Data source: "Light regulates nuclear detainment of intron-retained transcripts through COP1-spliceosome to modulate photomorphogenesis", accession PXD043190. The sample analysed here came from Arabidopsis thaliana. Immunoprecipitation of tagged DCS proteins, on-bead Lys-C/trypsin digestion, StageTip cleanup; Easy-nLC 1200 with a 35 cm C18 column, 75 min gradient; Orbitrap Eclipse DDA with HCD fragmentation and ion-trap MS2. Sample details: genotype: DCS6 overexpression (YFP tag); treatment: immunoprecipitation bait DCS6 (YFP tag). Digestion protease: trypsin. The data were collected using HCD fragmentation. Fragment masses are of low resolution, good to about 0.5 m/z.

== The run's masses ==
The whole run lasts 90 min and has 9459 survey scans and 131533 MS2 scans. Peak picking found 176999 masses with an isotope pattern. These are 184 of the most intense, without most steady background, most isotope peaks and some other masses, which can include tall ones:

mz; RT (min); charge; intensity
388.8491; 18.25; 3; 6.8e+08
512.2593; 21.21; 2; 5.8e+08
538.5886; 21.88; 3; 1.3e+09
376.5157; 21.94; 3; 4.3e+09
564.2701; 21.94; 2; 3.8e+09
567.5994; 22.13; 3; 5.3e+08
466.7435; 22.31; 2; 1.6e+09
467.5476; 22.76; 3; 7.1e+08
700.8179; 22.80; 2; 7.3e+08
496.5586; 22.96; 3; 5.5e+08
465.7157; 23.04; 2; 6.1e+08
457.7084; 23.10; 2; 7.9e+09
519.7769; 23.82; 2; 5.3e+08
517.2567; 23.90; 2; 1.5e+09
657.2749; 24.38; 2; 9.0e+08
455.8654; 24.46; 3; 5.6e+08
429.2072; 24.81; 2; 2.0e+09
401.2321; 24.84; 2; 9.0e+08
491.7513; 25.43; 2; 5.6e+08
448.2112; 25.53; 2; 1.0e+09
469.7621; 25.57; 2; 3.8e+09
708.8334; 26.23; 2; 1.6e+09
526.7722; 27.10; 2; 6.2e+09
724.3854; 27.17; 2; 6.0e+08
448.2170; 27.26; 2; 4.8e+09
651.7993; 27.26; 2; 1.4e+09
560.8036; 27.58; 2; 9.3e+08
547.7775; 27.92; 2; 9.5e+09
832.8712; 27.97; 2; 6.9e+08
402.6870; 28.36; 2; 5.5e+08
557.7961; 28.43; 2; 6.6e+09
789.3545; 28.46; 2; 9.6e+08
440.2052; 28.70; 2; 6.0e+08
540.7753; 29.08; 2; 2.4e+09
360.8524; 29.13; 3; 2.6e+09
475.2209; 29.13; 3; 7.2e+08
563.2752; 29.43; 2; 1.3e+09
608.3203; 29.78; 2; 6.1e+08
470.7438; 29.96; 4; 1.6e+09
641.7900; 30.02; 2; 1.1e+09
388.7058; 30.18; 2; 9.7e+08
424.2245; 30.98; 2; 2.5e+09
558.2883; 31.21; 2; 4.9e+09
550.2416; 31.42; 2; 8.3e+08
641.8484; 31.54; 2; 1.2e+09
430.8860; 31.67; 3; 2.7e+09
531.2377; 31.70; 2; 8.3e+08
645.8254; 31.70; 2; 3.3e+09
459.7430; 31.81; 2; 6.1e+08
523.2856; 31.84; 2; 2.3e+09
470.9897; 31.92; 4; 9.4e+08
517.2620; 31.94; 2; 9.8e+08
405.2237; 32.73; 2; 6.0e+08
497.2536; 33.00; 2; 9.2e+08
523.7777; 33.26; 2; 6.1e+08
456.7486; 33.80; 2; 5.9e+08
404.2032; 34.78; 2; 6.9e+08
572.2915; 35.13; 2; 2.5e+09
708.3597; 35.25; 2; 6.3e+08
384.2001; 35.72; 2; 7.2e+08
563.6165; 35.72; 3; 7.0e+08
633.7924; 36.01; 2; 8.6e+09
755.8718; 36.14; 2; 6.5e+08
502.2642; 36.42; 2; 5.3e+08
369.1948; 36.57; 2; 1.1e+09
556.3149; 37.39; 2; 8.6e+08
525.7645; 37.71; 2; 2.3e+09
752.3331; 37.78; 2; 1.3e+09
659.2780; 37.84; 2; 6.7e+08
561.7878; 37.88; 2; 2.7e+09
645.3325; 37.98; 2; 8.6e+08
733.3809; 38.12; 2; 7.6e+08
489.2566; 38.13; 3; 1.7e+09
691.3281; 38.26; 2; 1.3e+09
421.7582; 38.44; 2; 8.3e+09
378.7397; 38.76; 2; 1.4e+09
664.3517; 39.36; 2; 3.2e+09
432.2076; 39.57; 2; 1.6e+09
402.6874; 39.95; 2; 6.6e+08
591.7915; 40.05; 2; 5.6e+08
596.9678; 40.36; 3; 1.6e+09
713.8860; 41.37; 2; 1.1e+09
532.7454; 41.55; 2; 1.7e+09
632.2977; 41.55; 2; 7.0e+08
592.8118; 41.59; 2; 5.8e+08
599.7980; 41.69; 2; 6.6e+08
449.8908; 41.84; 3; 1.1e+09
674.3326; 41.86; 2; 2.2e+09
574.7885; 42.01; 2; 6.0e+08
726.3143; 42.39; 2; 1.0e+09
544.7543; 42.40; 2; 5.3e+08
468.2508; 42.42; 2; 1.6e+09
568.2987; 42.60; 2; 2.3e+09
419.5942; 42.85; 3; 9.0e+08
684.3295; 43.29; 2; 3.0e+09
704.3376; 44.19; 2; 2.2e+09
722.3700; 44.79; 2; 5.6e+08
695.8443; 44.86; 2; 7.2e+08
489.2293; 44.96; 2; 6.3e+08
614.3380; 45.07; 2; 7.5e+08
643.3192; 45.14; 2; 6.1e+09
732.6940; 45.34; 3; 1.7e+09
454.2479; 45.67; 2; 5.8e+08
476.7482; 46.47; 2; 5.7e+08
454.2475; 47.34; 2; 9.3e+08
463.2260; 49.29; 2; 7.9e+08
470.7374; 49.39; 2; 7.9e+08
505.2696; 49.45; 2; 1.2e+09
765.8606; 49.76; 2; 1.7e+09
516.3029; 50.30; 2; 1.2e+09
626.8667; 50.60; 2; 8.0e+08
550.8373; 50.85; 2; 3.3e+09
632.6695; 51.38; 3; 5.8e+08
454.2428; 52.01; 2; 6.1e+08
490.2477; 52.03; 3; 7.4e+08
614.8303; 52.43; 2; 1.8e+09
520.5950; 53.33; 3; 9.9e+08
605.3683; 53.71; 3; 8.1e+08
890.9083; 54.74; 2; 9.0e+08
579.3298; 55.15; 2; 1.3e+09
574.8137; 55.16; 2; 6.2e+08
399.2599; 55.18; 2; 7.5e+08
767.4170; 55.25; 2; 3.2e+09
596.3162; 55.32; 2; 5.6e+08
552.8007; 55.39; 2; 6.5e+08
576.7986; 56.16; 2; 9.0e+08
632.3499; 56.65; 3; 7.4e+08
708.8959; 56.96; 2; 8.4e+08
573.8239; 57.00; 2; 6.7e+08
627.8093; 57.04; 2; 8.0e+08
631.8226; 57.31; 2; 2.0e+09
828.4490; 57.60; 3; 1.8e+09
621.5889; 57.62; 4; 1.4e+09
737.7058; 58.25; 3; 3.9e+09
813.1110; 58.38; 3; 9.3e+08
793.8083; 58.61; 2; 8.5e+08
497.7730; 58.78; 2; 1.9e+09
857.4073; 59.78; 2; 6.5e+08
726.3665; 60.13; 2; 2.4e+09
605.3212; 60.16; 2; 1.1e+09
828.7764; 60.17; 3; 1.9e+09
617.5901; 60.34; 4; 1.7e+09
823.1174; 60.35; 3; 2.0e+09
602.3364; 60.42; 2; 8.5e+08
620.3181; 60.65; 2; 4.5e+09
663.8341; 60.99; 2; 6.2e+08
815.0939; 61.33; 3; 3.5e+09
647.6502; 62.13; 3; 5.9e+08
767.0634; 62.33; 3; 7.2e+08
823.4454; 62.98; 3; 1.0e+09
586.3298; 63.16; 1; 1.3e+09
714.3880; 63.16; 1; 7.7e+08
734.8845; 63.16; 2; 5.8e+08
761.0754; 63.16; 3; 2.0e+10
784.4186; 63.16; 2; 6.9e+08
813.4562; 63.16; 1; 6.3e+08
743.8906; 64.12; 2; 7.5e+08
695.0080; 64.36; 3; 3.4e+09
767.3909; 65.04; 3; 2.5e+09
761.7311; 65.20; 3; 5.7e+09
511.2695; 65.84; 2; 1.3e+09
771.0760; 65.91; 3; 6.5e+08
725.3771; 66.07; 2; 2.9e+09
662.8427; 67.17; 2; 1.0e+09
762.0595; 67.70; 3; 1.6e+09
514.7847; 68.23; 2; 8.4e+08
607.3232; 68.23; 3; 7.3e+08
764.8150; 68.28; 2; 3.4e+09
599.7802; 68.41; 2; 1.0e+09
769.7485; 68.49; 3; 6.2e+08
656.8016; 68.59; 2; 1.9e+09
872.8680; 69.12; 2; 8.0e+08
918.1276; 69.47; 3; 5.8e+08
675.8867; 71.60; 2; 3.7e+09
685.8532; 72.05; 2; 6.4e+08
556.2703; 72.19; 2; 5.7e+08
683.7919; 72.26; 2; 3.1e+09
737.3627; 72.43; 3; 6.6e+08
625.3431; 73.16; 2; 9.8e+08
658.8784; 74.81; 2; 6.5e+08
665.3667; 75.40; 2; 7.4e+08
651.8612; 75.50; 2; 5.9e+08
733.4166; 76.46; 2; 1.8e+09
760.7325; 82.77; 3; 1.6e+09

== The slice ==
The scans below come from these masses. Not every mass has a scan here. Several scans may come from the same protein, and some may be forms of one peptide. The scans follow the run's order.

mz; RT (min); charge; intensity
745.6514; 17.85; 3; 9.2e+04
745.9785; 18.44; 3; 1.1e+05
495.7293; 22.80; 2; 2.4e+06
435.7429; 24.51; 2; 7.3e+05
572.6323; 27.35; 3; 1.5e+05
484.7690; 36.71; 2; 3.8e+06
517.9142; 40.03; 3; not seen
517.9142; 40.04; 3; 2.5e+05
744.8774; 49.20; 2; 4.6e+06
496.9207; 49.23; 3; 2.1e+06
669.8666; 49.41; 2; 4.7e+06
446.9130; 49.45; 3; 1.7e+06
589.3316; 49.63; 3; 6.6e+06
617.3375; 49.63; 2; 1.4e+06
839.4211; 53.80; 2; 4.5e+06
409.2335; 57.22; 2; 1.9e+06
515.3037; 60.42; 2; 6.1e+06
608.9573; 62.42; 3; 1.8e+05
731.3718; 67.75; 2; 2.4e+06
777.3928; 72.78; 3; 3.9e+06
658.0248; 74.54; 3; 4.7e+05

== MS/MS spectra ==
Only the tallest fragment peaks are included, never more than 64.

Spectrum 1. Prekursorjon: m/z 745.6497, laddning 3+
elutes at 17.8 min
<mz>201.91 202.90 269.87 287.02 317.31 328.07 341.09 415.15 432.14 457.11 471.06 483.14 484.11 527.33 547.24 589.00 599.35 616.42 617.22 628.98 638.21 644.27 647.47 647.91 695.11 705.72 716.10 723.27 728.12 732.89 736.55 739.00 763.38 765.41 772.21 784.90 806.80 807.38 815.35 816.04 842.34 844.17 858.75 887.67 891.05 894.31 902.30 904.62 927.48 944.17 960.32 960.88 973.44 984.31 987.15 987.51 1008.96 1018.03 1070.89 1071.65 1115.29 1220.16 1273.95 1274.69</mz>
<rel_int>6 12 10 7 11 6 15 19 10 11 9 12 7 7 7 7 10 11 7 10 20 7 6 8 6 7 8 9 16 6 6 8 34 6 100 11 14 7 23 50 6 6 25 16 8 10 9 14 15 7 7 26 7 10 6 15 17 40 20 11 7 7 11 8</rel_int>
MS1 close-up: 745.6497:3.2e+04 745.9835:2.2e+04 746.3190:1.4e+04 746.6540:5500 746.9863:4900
Likeliest peptide: SNDDSSSPGDASQENKPSNGNK - 0.99
Fragment assignments: y6 (616.42) | y8 (858.75) | y9 (987.51) | y12 (1273.95) | y13(2+) (695.11) | y15(2+) (772.21) | y16(2+) (815.35) | y19(2+) (960.32) | b3 (317.31) | y6-NH3 (599.35) | b4 or y4 (432.14)

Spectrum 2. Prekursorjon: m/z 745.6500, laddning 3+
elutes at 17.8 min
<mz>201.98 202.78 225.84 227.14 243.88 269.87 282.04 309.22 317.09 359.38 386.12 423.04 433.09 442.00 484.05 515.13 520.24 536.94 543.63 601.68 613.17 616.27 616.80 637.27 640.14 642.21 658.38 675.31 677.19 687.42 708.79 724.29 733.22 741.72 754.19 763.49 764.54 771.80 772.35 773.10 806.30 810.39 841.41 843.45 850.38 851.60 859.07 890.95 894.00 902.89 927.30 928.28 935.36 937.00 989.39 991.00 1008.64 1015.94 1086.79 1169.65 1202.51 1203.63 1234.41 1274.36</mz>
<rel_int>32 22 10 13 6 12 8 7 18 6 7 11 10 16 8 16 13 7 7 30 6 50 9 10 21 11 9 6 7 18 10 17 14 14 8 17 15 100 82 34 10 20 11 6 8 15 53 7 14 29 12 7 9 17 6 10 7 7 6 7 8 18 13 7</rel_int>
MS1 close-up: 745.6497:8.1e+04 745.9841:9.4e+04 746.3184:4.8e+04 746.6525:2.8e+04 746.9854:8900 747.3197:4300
The same precursor as scan 1 and at about the same time. Recurring here: scan 1's b3, y6 and y15(2+).
Likeliest peptide: SNDDSSSPGDASQENKPSNGNK - 0.90
Fragment assignments: y6 (616.27) | y11 (1202.51) | y11(2+) (601.68) | y12(2+) (637.27) | y15(2+) (771.80) | y15(3+) (515.13) | b2 (201.98) | b3 (317.09) | b16(2+) (810.39) | y8-NH3 (841.41) | y20-H2O(2+) (1008.64) | b7-H2O (675.31) | b8-NH3 (773.10) | y17(2+) or b17(2+) (859.07)

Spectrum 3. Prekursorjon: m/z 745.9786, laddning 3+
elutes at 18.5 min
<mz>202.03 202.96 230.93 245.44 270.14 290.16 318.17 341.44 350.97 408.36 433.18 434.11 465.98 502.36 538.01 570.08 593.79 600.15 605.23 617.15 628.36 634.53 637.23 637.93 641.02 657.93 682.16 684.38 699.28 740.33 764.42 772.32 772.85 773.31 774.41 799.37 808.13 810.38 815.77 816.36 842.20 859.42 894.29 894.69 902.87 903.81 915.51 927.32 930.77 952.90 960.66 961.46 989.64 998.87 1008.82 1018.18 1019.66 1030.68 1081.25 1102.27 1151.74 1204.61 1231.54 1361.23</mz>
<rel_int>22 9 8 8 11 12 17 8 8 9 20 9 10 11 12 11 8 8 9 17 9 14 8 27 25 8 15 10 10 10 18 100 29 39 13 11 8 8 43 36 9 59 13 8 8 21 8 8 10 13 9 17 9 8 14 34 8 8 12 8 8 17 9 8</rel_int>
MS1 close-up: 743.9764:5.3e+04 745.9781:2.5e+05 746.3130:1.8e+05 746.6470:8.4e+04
Compared with scan 1, this peptide measures about 0.99 Da heavier. Recurring here: that scan's y15(2+), y16(2+) and y19(2+).
Likeliest peptide: SNDDSSSPGDASQENKPSN(+0.98)GNK - 0.85
Fragment assignments: y3 (318.17) | y4 (433.18) | y6 (617.15) | y8 (859.42) | y12(2+) (637.93) | y15(2+) (772.32) | y16(2+) (815.77) | y19(2+) (960.66) | y20(2+) (1018.18) | b2 (202.03) | b16(2+) (810.38) | y6-NH3 (600.15) | prec-H2O(3+) (740.33)

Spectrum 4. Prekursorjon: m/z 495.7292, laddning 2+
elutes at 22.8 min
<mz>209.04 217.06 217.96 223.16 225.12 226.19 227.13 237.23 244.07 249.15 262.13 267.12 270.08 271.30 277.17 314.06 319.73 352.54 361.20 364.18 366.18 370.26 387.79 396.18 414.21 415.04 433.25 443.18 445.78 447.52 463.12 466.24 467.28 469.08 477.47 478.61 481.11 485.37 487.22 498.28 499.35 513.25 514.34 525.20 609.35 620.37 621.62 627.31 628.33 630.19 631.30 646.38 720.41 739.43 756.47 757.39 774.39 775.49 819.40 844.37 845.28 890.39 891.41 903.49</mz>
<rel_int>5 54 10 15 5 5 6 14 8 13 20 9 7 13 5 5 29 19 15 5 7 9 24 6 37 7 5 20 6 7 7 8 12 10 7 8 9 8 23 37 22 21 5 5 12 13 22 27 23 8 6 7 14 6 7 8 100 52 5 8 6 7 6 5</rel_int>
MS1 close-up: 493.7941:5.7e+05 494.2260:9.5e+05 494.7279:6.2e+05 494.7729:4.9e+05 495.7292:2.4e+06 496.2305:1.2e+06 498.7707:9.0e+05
Likeliest peptide: SEFEHVDK - 0.99
Fragment assignments: y2 (262.13) | y3 (361.20) | y4 (498.28) | y5 (627.31) | y6 (774.39) | y6(2+) (387.79) | y7 (903.49) | b2 (217.06) | b3 (364.18) | b5 (630.19) | b7 (844.37) | y6-NH3 (757.39) | y6 isotope (775.49)

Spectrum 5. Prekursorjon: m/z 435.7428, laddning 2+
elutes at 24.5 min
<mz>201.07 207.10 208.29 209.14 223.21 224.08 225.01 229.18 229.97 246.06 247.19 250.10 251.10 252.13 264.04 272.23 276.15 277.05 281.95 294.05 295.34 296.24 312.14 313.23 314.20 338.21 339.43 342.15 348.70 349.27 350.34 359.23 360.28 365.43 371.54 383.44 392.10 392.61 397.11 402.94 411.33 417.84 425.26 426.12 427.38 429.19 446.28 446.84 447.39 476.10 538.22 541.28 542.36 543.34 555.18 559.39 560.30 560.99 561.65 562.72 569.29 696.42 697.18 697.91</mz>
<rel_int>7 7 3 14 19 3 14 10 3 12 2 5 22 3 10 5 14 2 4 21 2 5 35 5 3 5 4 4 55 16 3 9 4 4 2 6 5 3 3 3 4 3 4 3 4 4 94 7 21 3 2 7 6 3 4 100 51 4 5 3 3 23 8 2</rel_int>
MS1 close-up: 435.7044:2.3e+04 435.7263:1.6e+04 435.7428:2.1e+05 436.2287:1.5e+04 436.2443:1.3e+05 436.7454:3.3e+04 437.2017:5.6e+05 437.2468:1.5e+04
Likeliest peptide: SSHLSLAR - 0.99
Fragment assignments: y2 (246.06) | y3 (359.23) | y4 (446.28) | y5 (559.39) | b3 (312.14) | b4 (425.26) | y2-NH3 (229.18) | b3-H2O (294.05) | y6(2+) or b7(2+) (348.70) | y6 or b7 (696.42)

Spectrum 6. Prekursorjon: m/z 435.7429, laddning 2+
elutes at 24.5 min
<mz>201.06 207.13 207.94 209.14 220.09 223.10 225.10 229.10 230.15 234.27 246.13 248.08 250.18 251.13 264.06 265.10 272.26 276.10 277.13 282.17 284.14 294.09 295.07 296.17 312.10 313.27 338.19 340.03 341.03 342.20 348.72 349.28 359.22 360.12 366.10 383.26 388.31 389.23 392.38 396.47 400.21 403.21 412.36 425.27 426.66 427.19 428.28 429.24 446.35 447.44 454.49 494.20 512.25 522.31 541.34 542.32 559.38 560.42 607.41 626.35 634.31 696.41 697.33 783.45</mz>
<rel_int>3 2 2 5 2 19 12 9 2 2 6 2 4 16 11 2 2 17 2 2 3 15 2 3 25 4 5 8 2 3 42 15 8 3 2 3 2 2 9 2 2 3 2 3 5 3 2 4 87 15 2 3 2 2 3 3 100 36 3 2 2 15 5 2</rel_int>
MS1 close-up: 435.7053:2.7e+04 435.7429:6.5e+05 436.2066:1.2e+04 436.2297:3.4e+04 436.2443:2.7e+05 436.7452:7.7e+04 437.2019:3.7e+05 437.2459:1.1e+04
Same precursor as scan 5 and at about the same time. Recurring here: scan 5's b3, b4, y2, y3, y4 and y5.
Likeliest peptide: SSHLSLAR - 0.99
Fragment assignments: y2 (246.13) | y3 (359.22) | y4 (446.35) | y5 (559.38) | y7(2+) (392.38) | b3 (312.10) | b4 (425.27) | b5 (512.25) | y2-NH3 (229.10) | y3-NH3 (342.20) | y4-NH3 (429.24) | y5-H2O (541.34) | y5-NH3 (542.32) | b3-H2O (294.09) | b5-H2O (494.20) | b6-H2O (607.41) | a3 (284.14) | y6(2+) or b7(2+) (348.72) | y6 or b7 (696.41) | y3 isotope (360.12) | y4 isotope (447.44) | y5 isotope (560.42)

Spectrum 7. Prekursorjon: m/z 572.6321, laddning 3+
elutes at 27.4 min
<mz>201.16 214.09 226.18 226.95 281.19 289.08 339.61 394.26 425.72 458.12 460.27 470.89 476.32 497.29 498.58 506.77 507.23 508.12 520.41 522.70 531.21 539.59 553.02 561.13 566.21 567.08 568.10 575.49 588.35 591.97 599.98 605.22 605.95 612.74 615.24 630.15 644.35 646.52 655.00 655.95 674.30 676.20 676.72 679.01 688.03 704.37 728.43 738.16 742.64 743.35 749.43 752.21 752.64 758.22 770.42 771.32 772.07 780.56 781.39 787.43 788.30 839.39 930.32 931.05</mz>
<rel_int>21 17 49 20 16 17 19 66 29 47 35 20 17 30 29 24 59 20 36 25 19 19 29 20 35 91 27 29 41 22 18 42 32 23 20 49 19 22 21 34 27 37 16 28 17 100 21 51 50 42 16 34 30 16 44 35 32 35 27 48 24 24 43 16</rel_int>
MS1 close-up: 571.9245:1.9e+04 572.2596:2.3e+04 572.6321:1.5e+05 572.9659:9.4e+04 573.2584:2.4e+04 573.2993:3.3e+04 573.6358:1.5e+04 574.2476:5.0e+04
Likeliest peptide: GREDFVPKPEETRR - 0.99
Fragment assignments: y4 (561.13) | y4(2+) (281.19) | y6 (787.43) | y8(2+) (507.23) | y10(2+) (630.15) | y12(2+) (752.21) | b2 (214.09) | b5 (605.22) | b6 (704.37) | b4 or y7(2+) (458.12) | y6 isotope (788.30)

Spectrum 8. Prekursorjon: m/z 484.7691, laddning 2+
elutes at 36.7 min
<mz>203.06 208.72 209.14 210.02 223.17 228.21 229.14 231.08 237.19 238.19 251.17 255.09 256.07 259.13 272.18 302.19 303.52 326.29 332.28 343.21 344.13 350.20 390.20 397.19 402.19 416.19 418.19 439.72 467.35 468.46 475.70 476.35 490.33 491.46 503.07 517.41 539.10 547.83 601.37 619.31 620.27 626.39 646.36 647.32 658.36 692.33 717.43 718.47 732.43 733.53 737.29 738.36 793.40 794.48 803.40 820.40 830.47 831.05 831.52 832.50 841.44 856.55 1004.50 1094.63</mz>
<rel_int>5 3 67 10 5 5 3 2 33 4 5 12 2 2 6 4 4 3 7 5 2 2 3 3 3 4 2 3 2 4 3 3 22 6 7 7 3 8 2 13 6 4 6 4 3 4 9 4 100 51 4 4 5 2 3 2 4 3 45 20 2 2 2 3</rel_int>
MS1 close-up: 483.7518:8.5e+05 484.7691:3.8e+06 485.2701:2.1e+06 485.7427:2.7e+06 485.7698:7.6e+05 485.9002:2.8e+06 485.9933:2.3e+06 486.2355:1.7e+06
Likeliest peptide: HVLEFAPR - 0.99
Fragment assignments: y2 (272.18) | y3 (343.21) | y4 (490.33) | y5 (619.31) | y6 (732.43) | y7 (831.52) | b2 (237.19) | b3 (350.20) | b5 (626.39) | b7 (794.48) | y2-NH3 (255.09) | y3-NH3 (326.29) | y5-H2O (601.37) | b3-H2O (332.28) | a2 (209.14) | y4 isotope (491.46) | y5 isotope (620.27) | y6 isotope (733.53) | y7 isotope (832.50)

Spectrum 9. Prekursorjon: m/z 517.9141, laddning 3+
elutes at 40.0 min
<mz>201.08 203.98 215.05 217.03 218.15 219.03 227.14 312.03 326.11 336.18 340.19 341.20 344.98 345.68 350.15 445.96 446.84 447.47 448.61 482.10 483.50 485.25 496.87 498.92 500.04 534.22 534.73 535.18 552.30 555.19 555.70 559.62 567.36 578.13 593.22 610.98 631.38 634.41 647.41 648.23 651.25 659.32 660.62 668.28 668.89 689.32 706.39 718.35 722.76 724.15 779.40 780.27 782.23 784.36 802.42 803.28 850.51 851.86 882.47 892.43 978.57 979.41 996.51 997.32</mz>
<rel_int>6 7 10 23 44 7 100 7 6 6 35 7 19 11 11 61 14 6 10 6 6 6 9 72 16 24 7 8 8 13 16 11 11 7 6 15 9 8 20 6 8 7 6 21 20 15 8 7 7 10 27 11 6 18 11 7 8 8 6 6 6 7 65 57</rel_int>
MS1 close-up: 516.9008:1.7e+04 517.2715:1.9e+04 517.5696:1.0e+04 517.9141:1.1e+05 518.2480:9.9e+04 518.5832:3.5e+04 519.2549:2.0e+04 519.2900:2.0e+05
Likeliest peptide: DTPEIPDHLSNDAK - 0.99
Fragment assignments: y2 (218.15) | y5 (534.22) | y6 (647.41) | y7 (784.36) | y9 (996.51) | y9(2+) (498.92) | y10(2+) (555.70) | y12(3+) (445.96) | b2 (217.03) | y2-NH3 (201.08) | y9-NH3 (979.41) | y12(2+) or b12(2+) (668.28) | y6 isotope (648.23)

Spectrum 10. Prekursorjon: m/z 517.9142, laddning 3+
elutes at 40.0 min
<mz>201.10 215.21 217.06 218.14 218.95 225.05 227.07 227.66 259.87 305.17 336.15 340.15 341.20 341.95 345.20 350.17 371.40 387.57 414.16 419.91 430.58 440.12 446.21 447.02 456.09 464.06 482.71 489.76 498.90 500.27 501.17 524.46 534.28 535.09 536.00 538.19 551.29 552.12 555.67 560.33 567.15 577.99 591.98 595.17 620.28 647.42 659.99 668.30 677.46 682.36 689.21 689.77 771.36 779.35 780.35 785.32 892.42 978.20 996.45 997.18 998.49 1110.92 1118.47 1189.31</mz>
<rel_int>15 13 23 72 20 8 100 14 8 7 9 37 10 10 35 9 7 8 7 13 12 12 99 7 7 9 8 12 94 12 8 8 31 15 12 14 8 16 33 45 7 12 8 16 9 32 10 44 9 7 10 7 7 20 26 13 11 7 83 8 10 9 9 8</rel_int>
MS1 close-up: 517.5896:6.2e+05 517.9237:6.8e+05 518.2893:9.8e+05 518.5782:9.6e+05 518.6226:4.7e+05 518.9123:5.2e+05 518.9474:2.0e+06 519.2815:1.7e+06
Same precursor as scan 9 and at about the same time. The peaks in common include that scan's b2, y2, y5, y6, y9, y9(2+), y10(2+) and y12(3+).
Likeliest peptide: DTPEIPDHLSNDAK - 0.99
Fragment assignments: y2 (218.14) | y5 (534.28) | y6 (647.42) | y9 (996.45) | y9(2+) (498.90) | y10(2+) (555.67) | y11(2+) (620.28) | y12(3+) (446.21) | b2 (217.06) | y2-NH3 (201.10) | y9-H2O(2+) (489.76) | b5-H2O (538.19) | y5 isotope (535.09)

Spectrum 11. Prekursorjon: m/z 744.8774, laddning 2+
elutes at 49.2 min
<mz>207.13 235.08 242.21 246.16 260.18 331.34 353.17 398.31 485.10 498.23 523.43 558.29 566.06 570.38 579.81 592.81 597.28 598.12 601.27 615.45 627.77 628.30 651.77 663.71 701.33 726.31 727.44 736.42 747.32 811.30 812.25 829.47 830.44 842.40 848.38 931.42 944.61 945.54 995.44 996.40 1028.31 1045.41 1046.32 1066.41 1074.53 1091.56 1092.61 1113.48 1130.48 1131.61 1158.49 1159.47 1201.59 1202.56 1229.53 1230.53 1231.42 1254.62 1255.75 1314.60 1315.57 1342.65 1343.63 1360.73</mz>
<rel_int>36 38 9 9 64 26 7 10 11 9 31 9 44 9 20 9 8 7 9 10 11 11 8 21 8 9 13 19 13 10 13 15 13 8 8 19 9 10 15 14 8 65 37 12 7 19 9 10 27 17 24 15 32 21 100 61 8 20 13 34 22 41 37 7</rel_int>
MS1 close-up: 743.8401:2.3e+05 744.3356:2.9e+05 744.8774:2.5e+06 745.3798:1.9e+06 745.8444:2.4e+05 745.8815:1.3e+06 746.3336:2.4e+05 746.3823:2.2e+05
Likeliest peptide: YAYFDRDNIALK - 0.99
Fragment assignments: y2 (260.18) | y3 (331.34) | y5 (558.29) | y7 (829.47) | y8 (944.61) | y9 (1091.56) | y10 (1254.62) | y10(2+) (627.77) | b2 (235.08) | b7 (931.42) | b8 (1045.41) | b8(2+) (523.43) | b9 (1158.49) | b9(2+) (579.81) | b10 (1229.53) | b10(2+) (615.45) | b11 (1342.65) | y2-H2O (242.21) | y9-NH3 (1074.53) | b8-NH3 (1028.31) | a2 (207.13) | a9 (1130.48) | b8 isotope (1046.32) | y9 isotope (1092.61) | b9 isotope (1159.47) | b10 isotope (1230.53) | y10 isotope (1255.75) | b11 isotope (1343.63)

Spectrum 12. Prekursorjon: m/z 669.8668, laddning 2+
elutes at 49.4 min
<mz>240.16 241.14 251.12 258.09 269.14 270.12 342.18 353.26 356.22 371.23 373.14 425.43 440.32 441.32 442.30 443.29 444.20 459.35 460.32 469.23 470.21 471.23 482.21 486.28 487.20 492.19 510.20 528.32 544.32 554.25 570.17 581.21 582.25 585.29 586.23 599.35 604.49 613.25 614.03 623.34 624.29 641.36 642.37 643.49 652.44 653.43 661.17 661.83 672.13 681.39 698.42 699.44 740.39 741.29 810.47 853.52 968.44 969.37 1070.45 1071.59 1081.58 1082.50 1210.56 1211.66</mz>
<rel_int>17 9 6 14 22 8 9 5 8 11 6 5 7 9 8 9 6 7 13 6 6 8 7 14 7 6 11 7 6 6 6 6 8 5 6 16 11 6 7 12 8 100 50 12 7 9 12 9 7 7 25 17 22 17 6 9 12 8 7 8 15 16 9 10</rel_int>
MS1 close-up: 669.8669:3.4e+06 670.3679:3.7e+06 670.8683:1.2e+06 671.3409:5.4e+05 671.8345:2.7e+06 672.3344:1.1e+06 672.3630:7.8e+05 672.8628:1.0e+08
Likeliest peptide: KELDLVPTSSHL - 0.99
Fragment assignments: y2 (269.14) | y3 (356.22) | y4 (443.29) | y5 (544.32) | y6 (641.36) | y7 (740.39) | y8 (853.52) | y9 (968.44) | y10 (1081.58) | y11 (1210.56) | b2 (258.09) | b3 (371.23) | b4 (486.28) | b5 (599.35) | b6 (698.42) | b10 (1070.45) | b11(2+) (604.49) | y2-H2O (251.12) | y6-H2O (623.34) | b2-H2O (240.16) | b3-H2O (353.26) | b4-NH3 (469.23) | b5-NH3 (582.25) | b6-NH3 (681.39) | prec-H2O(2+) (661.17) | prec-NH3(2+) (661.83) | y6 isotope (642.37) | y9 isotope (969.37)

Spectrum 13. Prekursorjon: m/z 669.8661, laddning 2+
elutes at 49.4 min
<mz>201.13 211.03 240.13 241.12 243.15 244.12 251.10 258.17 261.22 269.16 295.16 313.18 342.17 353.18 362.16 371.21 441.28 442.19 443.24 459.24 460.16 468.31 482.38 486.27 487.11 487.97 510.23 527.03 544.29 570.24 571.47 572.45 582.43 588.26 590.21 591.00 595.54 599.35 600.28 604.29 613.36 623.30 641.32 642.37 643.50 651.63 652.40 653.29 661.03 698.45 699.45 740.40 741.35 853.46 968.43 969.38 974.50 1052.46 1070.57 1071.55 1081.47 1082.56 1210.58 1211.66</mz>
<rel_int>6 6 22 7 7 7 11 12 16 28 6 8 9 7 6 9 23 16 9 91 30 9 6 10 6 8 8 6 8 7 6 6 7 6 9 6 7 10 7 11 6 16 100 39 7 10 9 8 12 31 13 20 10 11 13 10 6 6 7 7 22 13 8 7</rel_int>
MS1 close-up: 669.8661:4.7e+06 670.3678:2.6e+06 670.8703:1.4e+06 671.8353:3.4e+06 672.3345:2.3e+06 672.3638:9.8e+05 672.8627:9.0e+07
The same precursor as scan 12 and at about the same time. Shared peaks include that scan's y4, y5, y6, y7, y8, y9, y10 and y11.
Likeliest peptide: KELDLVPTSSHL - 0.99
Fragment assignments: y2 (269.16) | y4 (443.24) | y5 (544.29) | y6 (641.32) | y7 (740.40) | y8 (853.46) | y9 (968.43) | y10 (1081.47) | y11 (1210.58) | b2 (258.17) | b3 (371.21) | b4 (486.27) | b5 (599.35) | b6 (698.45) | b10 (1070.57) | b11(2+) (604.29) | y2-H2O (251.10) | y6-H2O (623.30) | b2-H2O (240.13) | b3-H2O (353.18) | b4-H2O (468.31) | b5-NH3 (582.43) | prec-H2O(2+) (661.03) | y6 isotope (642.37) | b6 isotope (699.45) | y7 isotope (741.35) | y9 isotope (969.38) | y10 isotope (1082.56) | y11 isotope (1211.66)

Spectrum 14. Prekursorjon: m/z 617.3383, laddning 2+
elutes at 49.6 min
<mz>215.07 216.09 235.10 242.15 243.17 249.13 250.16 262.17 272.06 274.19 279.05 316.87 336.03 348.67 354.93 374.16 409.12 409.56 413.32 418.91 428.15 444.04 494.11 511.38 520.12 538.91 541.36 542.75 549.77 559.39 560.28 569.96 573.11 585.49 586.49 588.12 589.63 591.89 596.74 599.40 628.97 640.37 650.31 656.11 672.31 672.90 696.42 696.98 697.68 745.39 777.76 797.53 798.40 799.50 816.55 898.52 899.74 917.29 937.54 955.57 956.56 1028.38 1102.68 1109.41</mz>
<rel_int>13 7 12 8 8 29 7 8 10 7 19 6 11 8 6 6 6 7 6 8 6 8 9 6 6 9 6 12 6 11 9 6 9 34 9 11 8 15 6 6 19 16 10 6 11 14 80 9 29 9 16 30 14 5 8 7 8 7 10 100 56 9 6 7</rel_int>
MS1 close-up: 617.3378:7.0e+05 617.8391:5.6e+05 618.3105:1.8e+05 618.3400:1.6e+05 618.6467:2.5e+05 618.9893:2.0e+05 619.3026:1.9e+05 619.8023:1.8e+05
Likeliest peptide: MM(+15.99)GTTPVIIVR - 0.75; or M(+15.99)MGTTPVIIVR - 0.20
The peaks do not settle the modification site.
Fragment assignments (first sequence): y2 (274.19) | y5 (599.40) | y6 (696.42) | y6(2+) (348.67) | y7 (797.53) | y8 (898.52) | y9 (955.57) | y10 (1102.68) | b2 (279.05) | b3 (336.03) | y9-H2O (937.54) | b5-H2O (520.12) | a4 (409.12) | y7 isotope (798.40) | y9 isotope (956.56)

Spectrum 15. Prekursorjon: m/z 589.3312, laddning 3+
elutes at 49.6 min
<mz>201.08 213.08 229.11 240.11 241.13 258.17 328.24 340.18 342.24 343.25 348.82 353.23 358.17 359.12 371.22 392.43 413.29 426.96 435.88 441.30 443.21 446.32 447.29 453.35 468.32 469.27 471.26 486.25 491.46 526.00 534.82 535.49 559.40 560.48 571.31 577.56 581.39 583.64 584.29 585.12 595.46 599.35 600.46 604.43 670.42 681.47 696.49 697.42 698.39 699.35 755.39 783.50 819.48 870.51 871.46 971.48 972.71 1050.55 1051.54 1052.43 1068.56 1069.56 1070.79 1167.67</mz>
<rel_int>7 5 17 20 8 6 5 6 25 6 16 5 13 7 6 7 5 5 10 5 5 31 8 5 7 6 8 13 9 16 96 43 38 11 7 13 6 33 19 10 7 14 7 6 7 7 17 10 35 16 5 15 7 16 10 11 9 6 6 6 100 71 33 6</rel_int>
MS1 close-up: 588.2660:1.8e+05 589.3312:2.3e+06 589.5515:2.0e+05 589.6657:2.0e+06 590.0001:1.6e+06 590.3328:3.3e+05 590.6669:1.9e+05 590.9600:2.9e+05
Against scan 12, this peptide measures about 427.25 Da heavier. The peaks in common include scan 12's b2, b3, b5 and b11(2+). Moved by the same mass: that scan's y2 to 696.49 (y6 here), y3 to 783.50 (y7 here), y4 to 870.51 (y8 here), y5 to 971.48 (y9 here), y6 to 1068.56 (y10 here).
Likeliest peptide: KELDLVPTSSHLSLAR - 0.99
Fragment assignments: y4 (446.32) | y5 (559.40) | y6 (696.49) | y6(2+) (348.82) | y7 (783.50) | y7(2+) (392.43) | y8 (870.51) | y8(2+) (435.88) | y9 (971.48) | y10 (1068.56) | y10(2+) (534.82) | y11 (1167.67) | y11(2+) (584.29) | y15(2+) (819.48) | b2 (258.17) | b3 (371.22) | b5 (599.35) | b11(2+) (604.43) | y2-NH3 (229.11) | y3-NH3 (342.24) | y10-H2O (1050.55) | y10-NH3 (1051.54) | b2-H2O (240.11) | b3-H2O (353.23) | b4-H2O (468.32) | b5-H2O (581.39) | b6-NH3 (681.47) | b11-H2O(2+) (595.46) | a6 (670.42) | b4 or y9(2+) (486.25) | b6 or y13(2+) (698.39) | prec-H2O(3+) (583.64) | y4 isotope (447.29) | y5 isotope (560.48) | b5 isotope (600.46) | y8 isotope (871.46) | y10 isotope (1069.56)

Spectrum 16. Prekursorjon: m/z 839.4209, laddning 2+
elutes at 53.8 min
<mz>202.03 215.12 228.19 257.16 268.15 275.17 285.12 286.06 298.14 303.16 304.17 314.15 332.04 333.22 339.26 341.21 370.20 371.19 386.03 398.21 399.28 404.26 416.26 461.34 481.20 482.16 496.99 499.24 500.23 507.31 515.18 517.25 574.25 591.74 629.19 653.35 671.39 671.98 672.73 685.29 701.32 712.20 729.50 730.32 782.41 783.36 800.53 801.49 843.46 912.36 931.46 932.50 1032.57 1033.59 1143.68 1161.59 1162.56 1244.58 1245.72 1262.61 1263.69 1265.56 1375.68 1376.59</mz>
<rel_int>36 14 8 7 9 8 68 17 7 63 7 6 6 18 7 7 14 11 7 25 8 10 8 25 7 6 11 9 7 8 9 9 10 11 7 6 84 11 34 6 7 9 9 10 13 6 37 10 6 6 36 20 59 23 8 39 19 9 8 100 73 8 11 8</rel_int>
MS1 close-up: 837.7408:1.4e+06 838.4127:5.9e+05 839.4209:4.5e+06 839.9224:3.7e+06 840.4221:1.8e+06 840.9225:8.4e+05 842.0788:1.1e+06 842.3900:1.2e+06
Likeliest peptide: SNTITETMEPLGASVK - 0.99
Fragment assignments: y3 (333.22) | y4 (404.26) | y5 (461.34) | y6 (574.25) | y7 (671.39) | y8 (800.53) | y9 (931.46) | y10 (1032.57) | y11 (1161.59) | y12 (1262.61) | y13 (1375.68) | b2 (202.03) | b3 (303.16) | b4 (416.26) | b5 (517.25) | y2-H2O (228.19) | y7-H2O (653.35) | y8-H2O (782.41) | y12-H2O (1244.58) | b3-H2O (285.12) | b4-H2O (398.21) | b5-H2O (499.24) | b6-NH3 (629.19) | b7-NH3 (730.32) | a3 (275.17) | y8 isotope (801.49) | y9 isotope (932.50) | y10 isotope (1033.59) | y11 isotope (1162.56) | y12-H2O isotope (1245.72) | y12 isotope (1263.69) | y13 isotope (1376.59)

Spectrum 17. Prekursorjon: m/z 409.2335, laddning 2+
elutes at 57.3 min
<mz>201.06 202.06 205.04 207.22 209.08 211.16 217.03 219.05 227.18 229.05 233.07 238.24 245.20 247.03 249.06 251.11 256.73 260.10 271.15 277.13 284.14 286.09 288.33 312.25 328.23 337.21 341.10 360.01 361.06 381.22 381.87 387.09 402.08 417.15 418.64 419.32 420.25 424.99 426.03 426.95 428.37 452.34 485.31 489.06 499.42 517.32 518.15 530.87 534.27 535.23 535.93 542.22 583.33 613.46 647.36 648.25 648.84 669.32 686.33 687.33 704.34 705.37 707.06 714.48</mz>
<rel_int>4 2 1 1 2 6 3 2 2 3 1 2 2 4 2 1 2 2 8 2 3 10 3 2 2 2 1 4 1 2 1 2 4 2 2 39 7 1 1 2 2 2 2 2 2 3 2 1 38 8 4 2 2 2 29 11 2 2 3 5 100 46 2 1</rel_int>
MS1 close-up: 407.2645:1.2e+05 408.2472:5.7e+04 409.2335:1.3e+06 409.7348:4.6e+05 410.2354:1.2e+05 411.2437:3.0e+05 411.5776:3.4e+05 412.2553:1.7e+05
Likeliest peptide: LGLDMLR - 0.99
Fragment assignments: y2 (288.33) | y3 (419.32) | y4 (534.27) | y5 (647.36) | y6 (704.34) | b3 (284.14) | y2-NH3 (271.15) | y4-NH3 (517.32) | y6-H2O (686.33) | y6-NH3 (687.33) | b4-H2O (381.22) | y3 isotope (420.25) | y4 isotope (535.23) | y5 isotope (648.25) | y6 isotope (705.37)

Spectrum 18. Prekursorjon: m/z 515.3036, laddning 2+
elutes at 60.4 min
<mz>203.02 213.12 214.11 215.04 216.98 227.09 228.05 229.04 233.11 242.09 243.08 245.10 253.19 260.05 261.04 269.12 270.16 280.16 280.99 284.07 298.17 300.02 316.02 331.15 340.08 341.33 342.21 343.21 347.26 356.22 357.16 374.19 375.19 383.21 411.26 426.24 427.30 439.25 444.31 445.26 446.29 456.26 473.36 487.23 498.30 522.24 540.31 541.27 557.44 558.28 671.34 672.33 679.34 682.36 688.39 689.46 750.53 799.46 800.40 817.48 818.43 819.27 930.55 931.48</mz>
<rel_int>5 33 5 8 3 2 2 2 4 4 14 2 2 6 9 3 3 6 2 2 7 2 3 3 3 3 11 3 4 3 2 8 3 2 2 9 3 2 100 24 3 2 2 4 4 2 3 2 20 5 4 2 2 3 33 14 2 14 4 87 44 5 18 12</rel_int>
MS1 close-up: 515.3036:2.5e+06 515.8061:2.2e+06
Likeliest peptide: VLEMIPSLK - 0.99
Fragment assignments: y3 (347.26) | y4 (444.31) | y5 (557.44) | y6 (688.39) | y7 (817.48) | y8 (930.55) | b2 (213.12) | b3 (342.21) | b4 (473.36) | y2-NH3 (243.08) | y4-H2O (426.24) | y5-NH3 (540.31) | y6-NH3 (671.34) | y7-H2O (799.46) | y4 isotope (445.26) | y5 isotope (558.28) | y6-NH3 isotope (672.33) | y6 isotope (689.46) | y7 isotope (818.43) | y8 isotope (931.48)

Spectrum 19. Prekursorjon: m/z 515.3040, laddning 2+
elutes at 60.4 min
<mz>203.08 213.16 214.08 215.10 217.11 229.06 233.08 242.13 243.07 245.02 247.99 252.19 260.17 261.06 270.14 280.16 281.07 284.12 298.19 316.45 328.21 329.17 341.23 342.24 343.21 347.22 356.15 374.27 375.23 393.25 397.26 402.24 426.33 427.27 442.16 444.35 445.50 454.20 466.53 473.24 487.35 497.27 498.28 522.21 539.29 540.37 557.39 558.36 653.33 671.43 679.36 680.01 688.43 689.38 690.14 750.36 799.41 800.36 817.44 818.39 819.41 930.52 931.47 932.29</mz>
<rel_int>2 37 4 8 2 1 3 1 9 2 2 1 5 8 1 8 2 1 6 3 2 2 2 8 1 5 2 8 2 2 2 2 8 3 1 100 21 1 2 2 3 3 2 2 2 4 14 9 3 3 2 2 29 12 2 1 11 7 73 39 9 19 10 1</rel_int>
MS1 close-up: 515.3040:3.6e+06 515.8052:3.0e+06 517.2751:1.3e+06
The same precursor as scan 18 and at about the same time. Shared peaks include that scan's b2, b3, y3, y4, y5, y6, y7 and y8.
Likeliest peptide: VLEMIPSLK - 0.99
Fragment assignments: y2 (260.17) | y3 (347.22) | y4 (444.35) | y5 (557.39) | y6 (688.43) | y7 (817.44) | y8 (930.52) | b2 (213.16) | b3 (342.24) | y3-H2O (329.17) | y4-H2O (426.33) | y5-NH3 (540.37) | y6-NH3 (671.43) | y7-H2O (799.41) | y4 isotope (445.50) | y6 isotope (689.38) | y7 isotope (818.39) | y8 isotope (931.47)

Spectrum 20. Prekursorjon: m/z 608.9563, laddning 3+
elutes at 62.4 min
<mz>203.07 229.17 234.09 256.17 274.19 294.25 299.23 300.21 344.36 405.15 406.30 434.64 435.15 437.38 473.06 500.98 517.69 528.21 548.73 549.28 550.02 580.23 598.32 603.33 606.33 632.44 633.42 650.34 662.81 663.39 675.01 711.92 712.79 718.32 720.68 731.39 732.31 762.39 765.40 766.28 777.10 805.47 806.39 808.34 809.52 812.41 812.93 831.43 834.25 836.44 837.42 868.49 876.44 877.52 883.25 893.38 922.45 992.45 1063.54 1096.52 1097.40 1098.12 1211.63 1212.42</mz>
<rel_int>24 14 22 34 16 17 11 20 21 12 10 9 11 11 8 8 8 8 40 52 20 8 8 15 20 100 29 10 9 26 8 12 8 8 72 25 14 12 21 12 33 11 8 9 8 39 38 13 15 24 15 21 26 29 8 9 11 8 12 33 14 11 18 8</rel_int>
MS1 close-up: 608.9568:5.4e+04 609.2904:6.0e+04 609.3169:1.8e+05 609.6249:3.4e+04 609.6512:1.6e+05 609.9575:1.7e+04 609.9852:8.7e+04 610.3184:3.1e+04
Likeliest peptide: ASGFDHFNIADEVQFK - 0.99
Fragment assignments: y2 (294.25) | y5 (650.34) | y6 (765.40) | y7 (836.44) | y9 (1063.54) | y13(2+) (805.47) | y14(2+) (834.25) | y15(2+) (877.52) | b7 (762.39) | b8 (876.44) | prec-H2O(3+) (603.33) | y6 isotope (766.28) | y7 isotope (837.42)

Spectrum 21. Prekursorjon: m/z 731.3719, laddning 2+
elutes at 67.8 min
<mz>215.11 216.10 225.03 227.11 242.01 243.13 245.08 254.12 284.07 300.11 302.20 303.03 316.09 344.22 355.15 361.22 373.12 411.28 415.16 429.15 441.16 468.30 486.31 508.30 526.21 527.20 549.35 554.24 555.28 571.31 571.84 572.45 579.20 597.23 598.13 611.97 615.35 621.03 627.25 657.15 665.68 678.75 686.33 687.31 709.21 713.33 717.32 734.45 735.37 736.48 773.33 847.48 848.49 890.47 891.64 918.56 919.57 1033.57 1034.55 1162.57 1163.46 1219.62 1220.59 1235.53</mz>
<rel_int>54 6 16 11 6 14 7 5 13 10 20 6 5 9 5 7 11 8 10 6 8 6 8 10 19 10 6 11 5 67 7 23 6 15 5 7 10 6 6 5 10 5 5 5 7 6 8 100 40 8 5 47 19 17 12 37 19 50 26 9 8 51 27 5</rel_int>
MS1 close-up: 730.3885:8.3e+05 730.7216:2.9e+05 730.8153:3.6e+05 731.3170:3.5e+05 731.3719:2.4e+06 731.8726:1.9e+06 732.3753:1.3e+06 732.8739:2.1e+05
Likeliest peptide: ELGEDAIYPIWR - 0.99
Fragment assignments: y2 (361.22) | y4 (571.31) | y5 (734.45) | y6 (847.48) | y7 (918.56) | y8 (1033.57) | y9 (1162.57) | y10 (1219.62) | b2 (243.13) | b3 (300.11) | b4 (429.15) | b6 (615.35) | y2-NH3 (344.22) | y4-NH3 (554.24) | y5-NH3 (717.32) | y8-H2O(2+) (508.30) | b2-H2O (225.03) | b4-H2O (411.28) | b5-H2O (526.21) | b6-H2O (597.23) | a2 (215.11) | y4-NH3 isotope (555.28) | b6-H2O isotope (598.13) | y5 isotope (735.37) | y6 isotope (848.49) | y7 isotope (919.57) | y8 isotope (1034.55) | y9 isotope (1163.46) | y10 isotope (1220.59)

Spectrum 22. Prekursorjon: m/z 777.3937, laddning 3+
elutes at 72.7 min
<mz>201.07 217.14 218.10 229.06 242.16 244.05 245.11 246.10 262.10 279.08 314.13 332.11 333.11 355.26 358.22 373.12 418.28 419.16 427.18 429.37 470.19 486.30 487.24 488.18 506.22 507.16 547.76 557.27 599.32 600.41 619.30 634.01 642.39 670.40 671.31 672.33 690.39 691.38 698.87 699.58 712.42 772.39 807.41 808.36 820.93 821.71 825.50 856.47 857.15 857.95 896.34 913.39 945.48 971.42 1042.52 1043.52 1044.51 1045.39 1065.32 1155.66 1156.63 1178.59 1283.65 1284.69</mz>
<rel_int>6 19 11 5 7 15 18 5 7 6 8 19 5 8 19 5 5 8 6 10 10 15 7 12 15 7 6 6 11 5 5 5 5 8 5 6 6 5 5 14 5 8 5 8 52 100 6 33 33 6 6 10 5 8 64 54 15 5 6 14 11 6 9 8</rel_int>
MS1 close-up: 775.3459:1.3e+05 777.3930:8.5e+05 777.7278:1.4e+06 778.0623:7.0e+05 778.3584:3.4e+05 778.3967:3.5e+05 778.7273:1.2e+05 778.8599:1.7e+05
Likeliest peptide: SSSEDIAPFLQLPHFNESIAK - 0.99
Fragment assignments: y2 (218.10) | y4 (418.28) | y7 (808.36) | y8 (945.48) | y9 (1042.52) | y10 (1155.66) | y11 (1283.65) | y11(2+) (642.39) | y12(2+) (698.87) | y13(2+) (772.39) | y14(2+) (820.93) | y15(2+) (856.47) | y16(2+) (913.39) | b3 (262.10) | b5 (506.22) | b6 (619.30) | y2-NH3 (201.07) | y3-NH3 (314.13) | b3-H2O (244.05) | b4-H2O (373.12) | b5-H2O (488.18) | b7-H2O (672.33) | y9 isotope (1043.52) | y10 isotope (1156.63) | y11 isotope (1284.69)

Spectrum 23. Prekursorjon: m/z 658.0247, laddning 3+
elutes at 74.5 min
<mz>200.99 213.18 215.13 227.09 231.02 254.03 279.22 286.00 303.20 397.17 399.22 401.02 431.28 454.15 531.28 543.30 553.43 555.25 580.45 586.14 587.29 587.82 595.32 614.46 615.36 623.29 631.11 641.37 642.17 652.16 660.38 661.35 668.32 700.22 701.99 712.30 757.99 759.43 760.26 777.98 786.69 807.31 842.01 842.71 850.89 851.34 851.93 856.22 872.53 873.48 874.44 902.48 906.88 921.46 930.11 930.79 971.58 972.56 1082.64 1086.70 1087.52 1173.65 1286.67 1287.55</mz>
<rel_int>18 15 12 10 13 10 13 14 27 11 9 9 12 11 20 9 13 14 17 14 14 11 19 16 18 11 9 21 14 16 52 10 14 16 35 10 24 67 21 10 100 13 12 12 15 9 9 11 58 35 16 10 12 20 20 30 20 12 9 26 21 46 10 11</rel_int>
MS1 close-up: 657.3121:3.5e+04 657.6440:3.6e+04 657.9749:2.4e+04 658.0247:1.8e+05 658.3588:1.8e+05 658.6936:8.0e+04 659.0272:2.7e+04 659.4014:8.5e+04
Likeliest peptide: LGTEGLDLSDVLVEVEKR - 0.99
Fragment assignments: y2 (303.20) | y4 (531.28) | y5 (660.38) | y6 (759.43) | y7 (872.53) | y8 (971.58) | y9 (1086.70) | y10 (1173.65) | y10(2+) (587.82) | y11 (1286.67) | y13(2+) (757.99) | y14(2+) (786.69) | y15(2+) (850.89) | y17(2+) (930.11) | b7-H2O (668.32) | prec-H2O(3+) (652.16) | y5 isotope (661.35) | y6 isotope (760.26) | y7 isotope (873.48) | y8 isotope (972.56) | y9 isotope (1087.52)

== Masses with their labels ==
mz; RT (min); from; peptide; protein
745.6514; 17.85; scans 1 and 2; SNDDSSSPGDASQENKPSNGNK; Electron transporter, putative (DUF179) (Q8W467)
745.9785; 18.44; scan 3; SNDDSSSPGDASQENKPSN(+0.98)GNK; Electron transporter, putative (DUF179) (Q8W467)
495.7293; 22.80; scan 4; SEFEHVDK; FER4
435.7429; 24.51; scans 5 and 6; SSHLSLAR; FER4
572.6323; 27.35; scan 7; GREDFVPKPEETRR; MCA23.20
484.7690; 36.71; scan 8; HVLEFAPR; ERDJ2B
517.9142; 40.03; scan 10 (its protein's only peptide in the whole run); DTPEIPDHLSNDAK; MAPKKK3 (rests on one peptide)
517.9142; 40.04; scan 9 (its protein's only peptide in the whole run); DTPEIPDHLSNDAK; MAPKKK3 (rests on one peptide)
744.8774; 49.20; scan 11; YAYFDRDNIALK; FER4
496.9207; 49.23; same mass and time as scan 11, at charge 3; YAYFDRDNIALK; FER4
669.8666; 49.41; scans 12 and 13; KELDLVPTSSHL; FER4
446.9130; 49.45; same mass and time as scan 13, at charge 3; KELDLVPTSSHL; FER4
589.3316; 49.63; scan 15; KELDLVPTSSHLSLAR; FER4
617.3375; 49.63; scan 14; MM(+15.99)GTTPVIIVR (site uncertain); TIM44-2
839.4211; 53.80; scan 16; SNTITETMEPLGASVK; ERDJ2B
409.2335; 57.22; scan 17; LGLDMLR; Uncharacterized protein (Q9LHM0)
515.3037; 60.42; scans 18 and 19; VLEMIPSLK; ERDJ2B
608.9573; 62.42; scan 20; ASGFDHFNIADEVQFK; MCA23.20
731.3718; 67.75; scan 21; ELGEDAIYPIWR; TIM44-2 (or a close relative)
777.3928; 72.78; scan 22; SSSEDIAPFLQLPHFNESIAK; ERDJ2B
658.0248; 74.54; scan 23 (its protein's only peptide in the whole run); LGTEGLDLSDVLVEVEKR; tRNA-uridine aminocarboxypropyltransferase (A0A7G2FGA9) (rests on one peptide)

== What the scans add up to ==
- Scans 4, 5, 6, 11, 12, 13 and 15: 5 peptides of Ferritin-4, chloroplastic (FER4, Q9S756). These scans cover residues 75-90, 119-130 and 171-178 of its 259 residues.
- Scans 7 and 20: 2 peptides of AT5g47860/MCA23_20 (MCA23.20, Q9FIJ5). These scans cover residues 145-160 and 283-296 of its 431 residues.
- Scans 8, 16, 18, 19 and 22: 4 peptides of DnaJ protein ERDJ2B (ERDJ2B, F4JIN3). These scans cover residues 328-335, 380-400, 441-449 and 529-544 of its 661 residues.
- Scans 14 and 21: 2 peptides of Mitochondrial import inner membrane translocase subunit TIM44-2 (TIM44-2, Q5XF06). These scans cover residues 395-405 and 445-456 of its 469 residues. 1 of the peptides could also come from a close relative.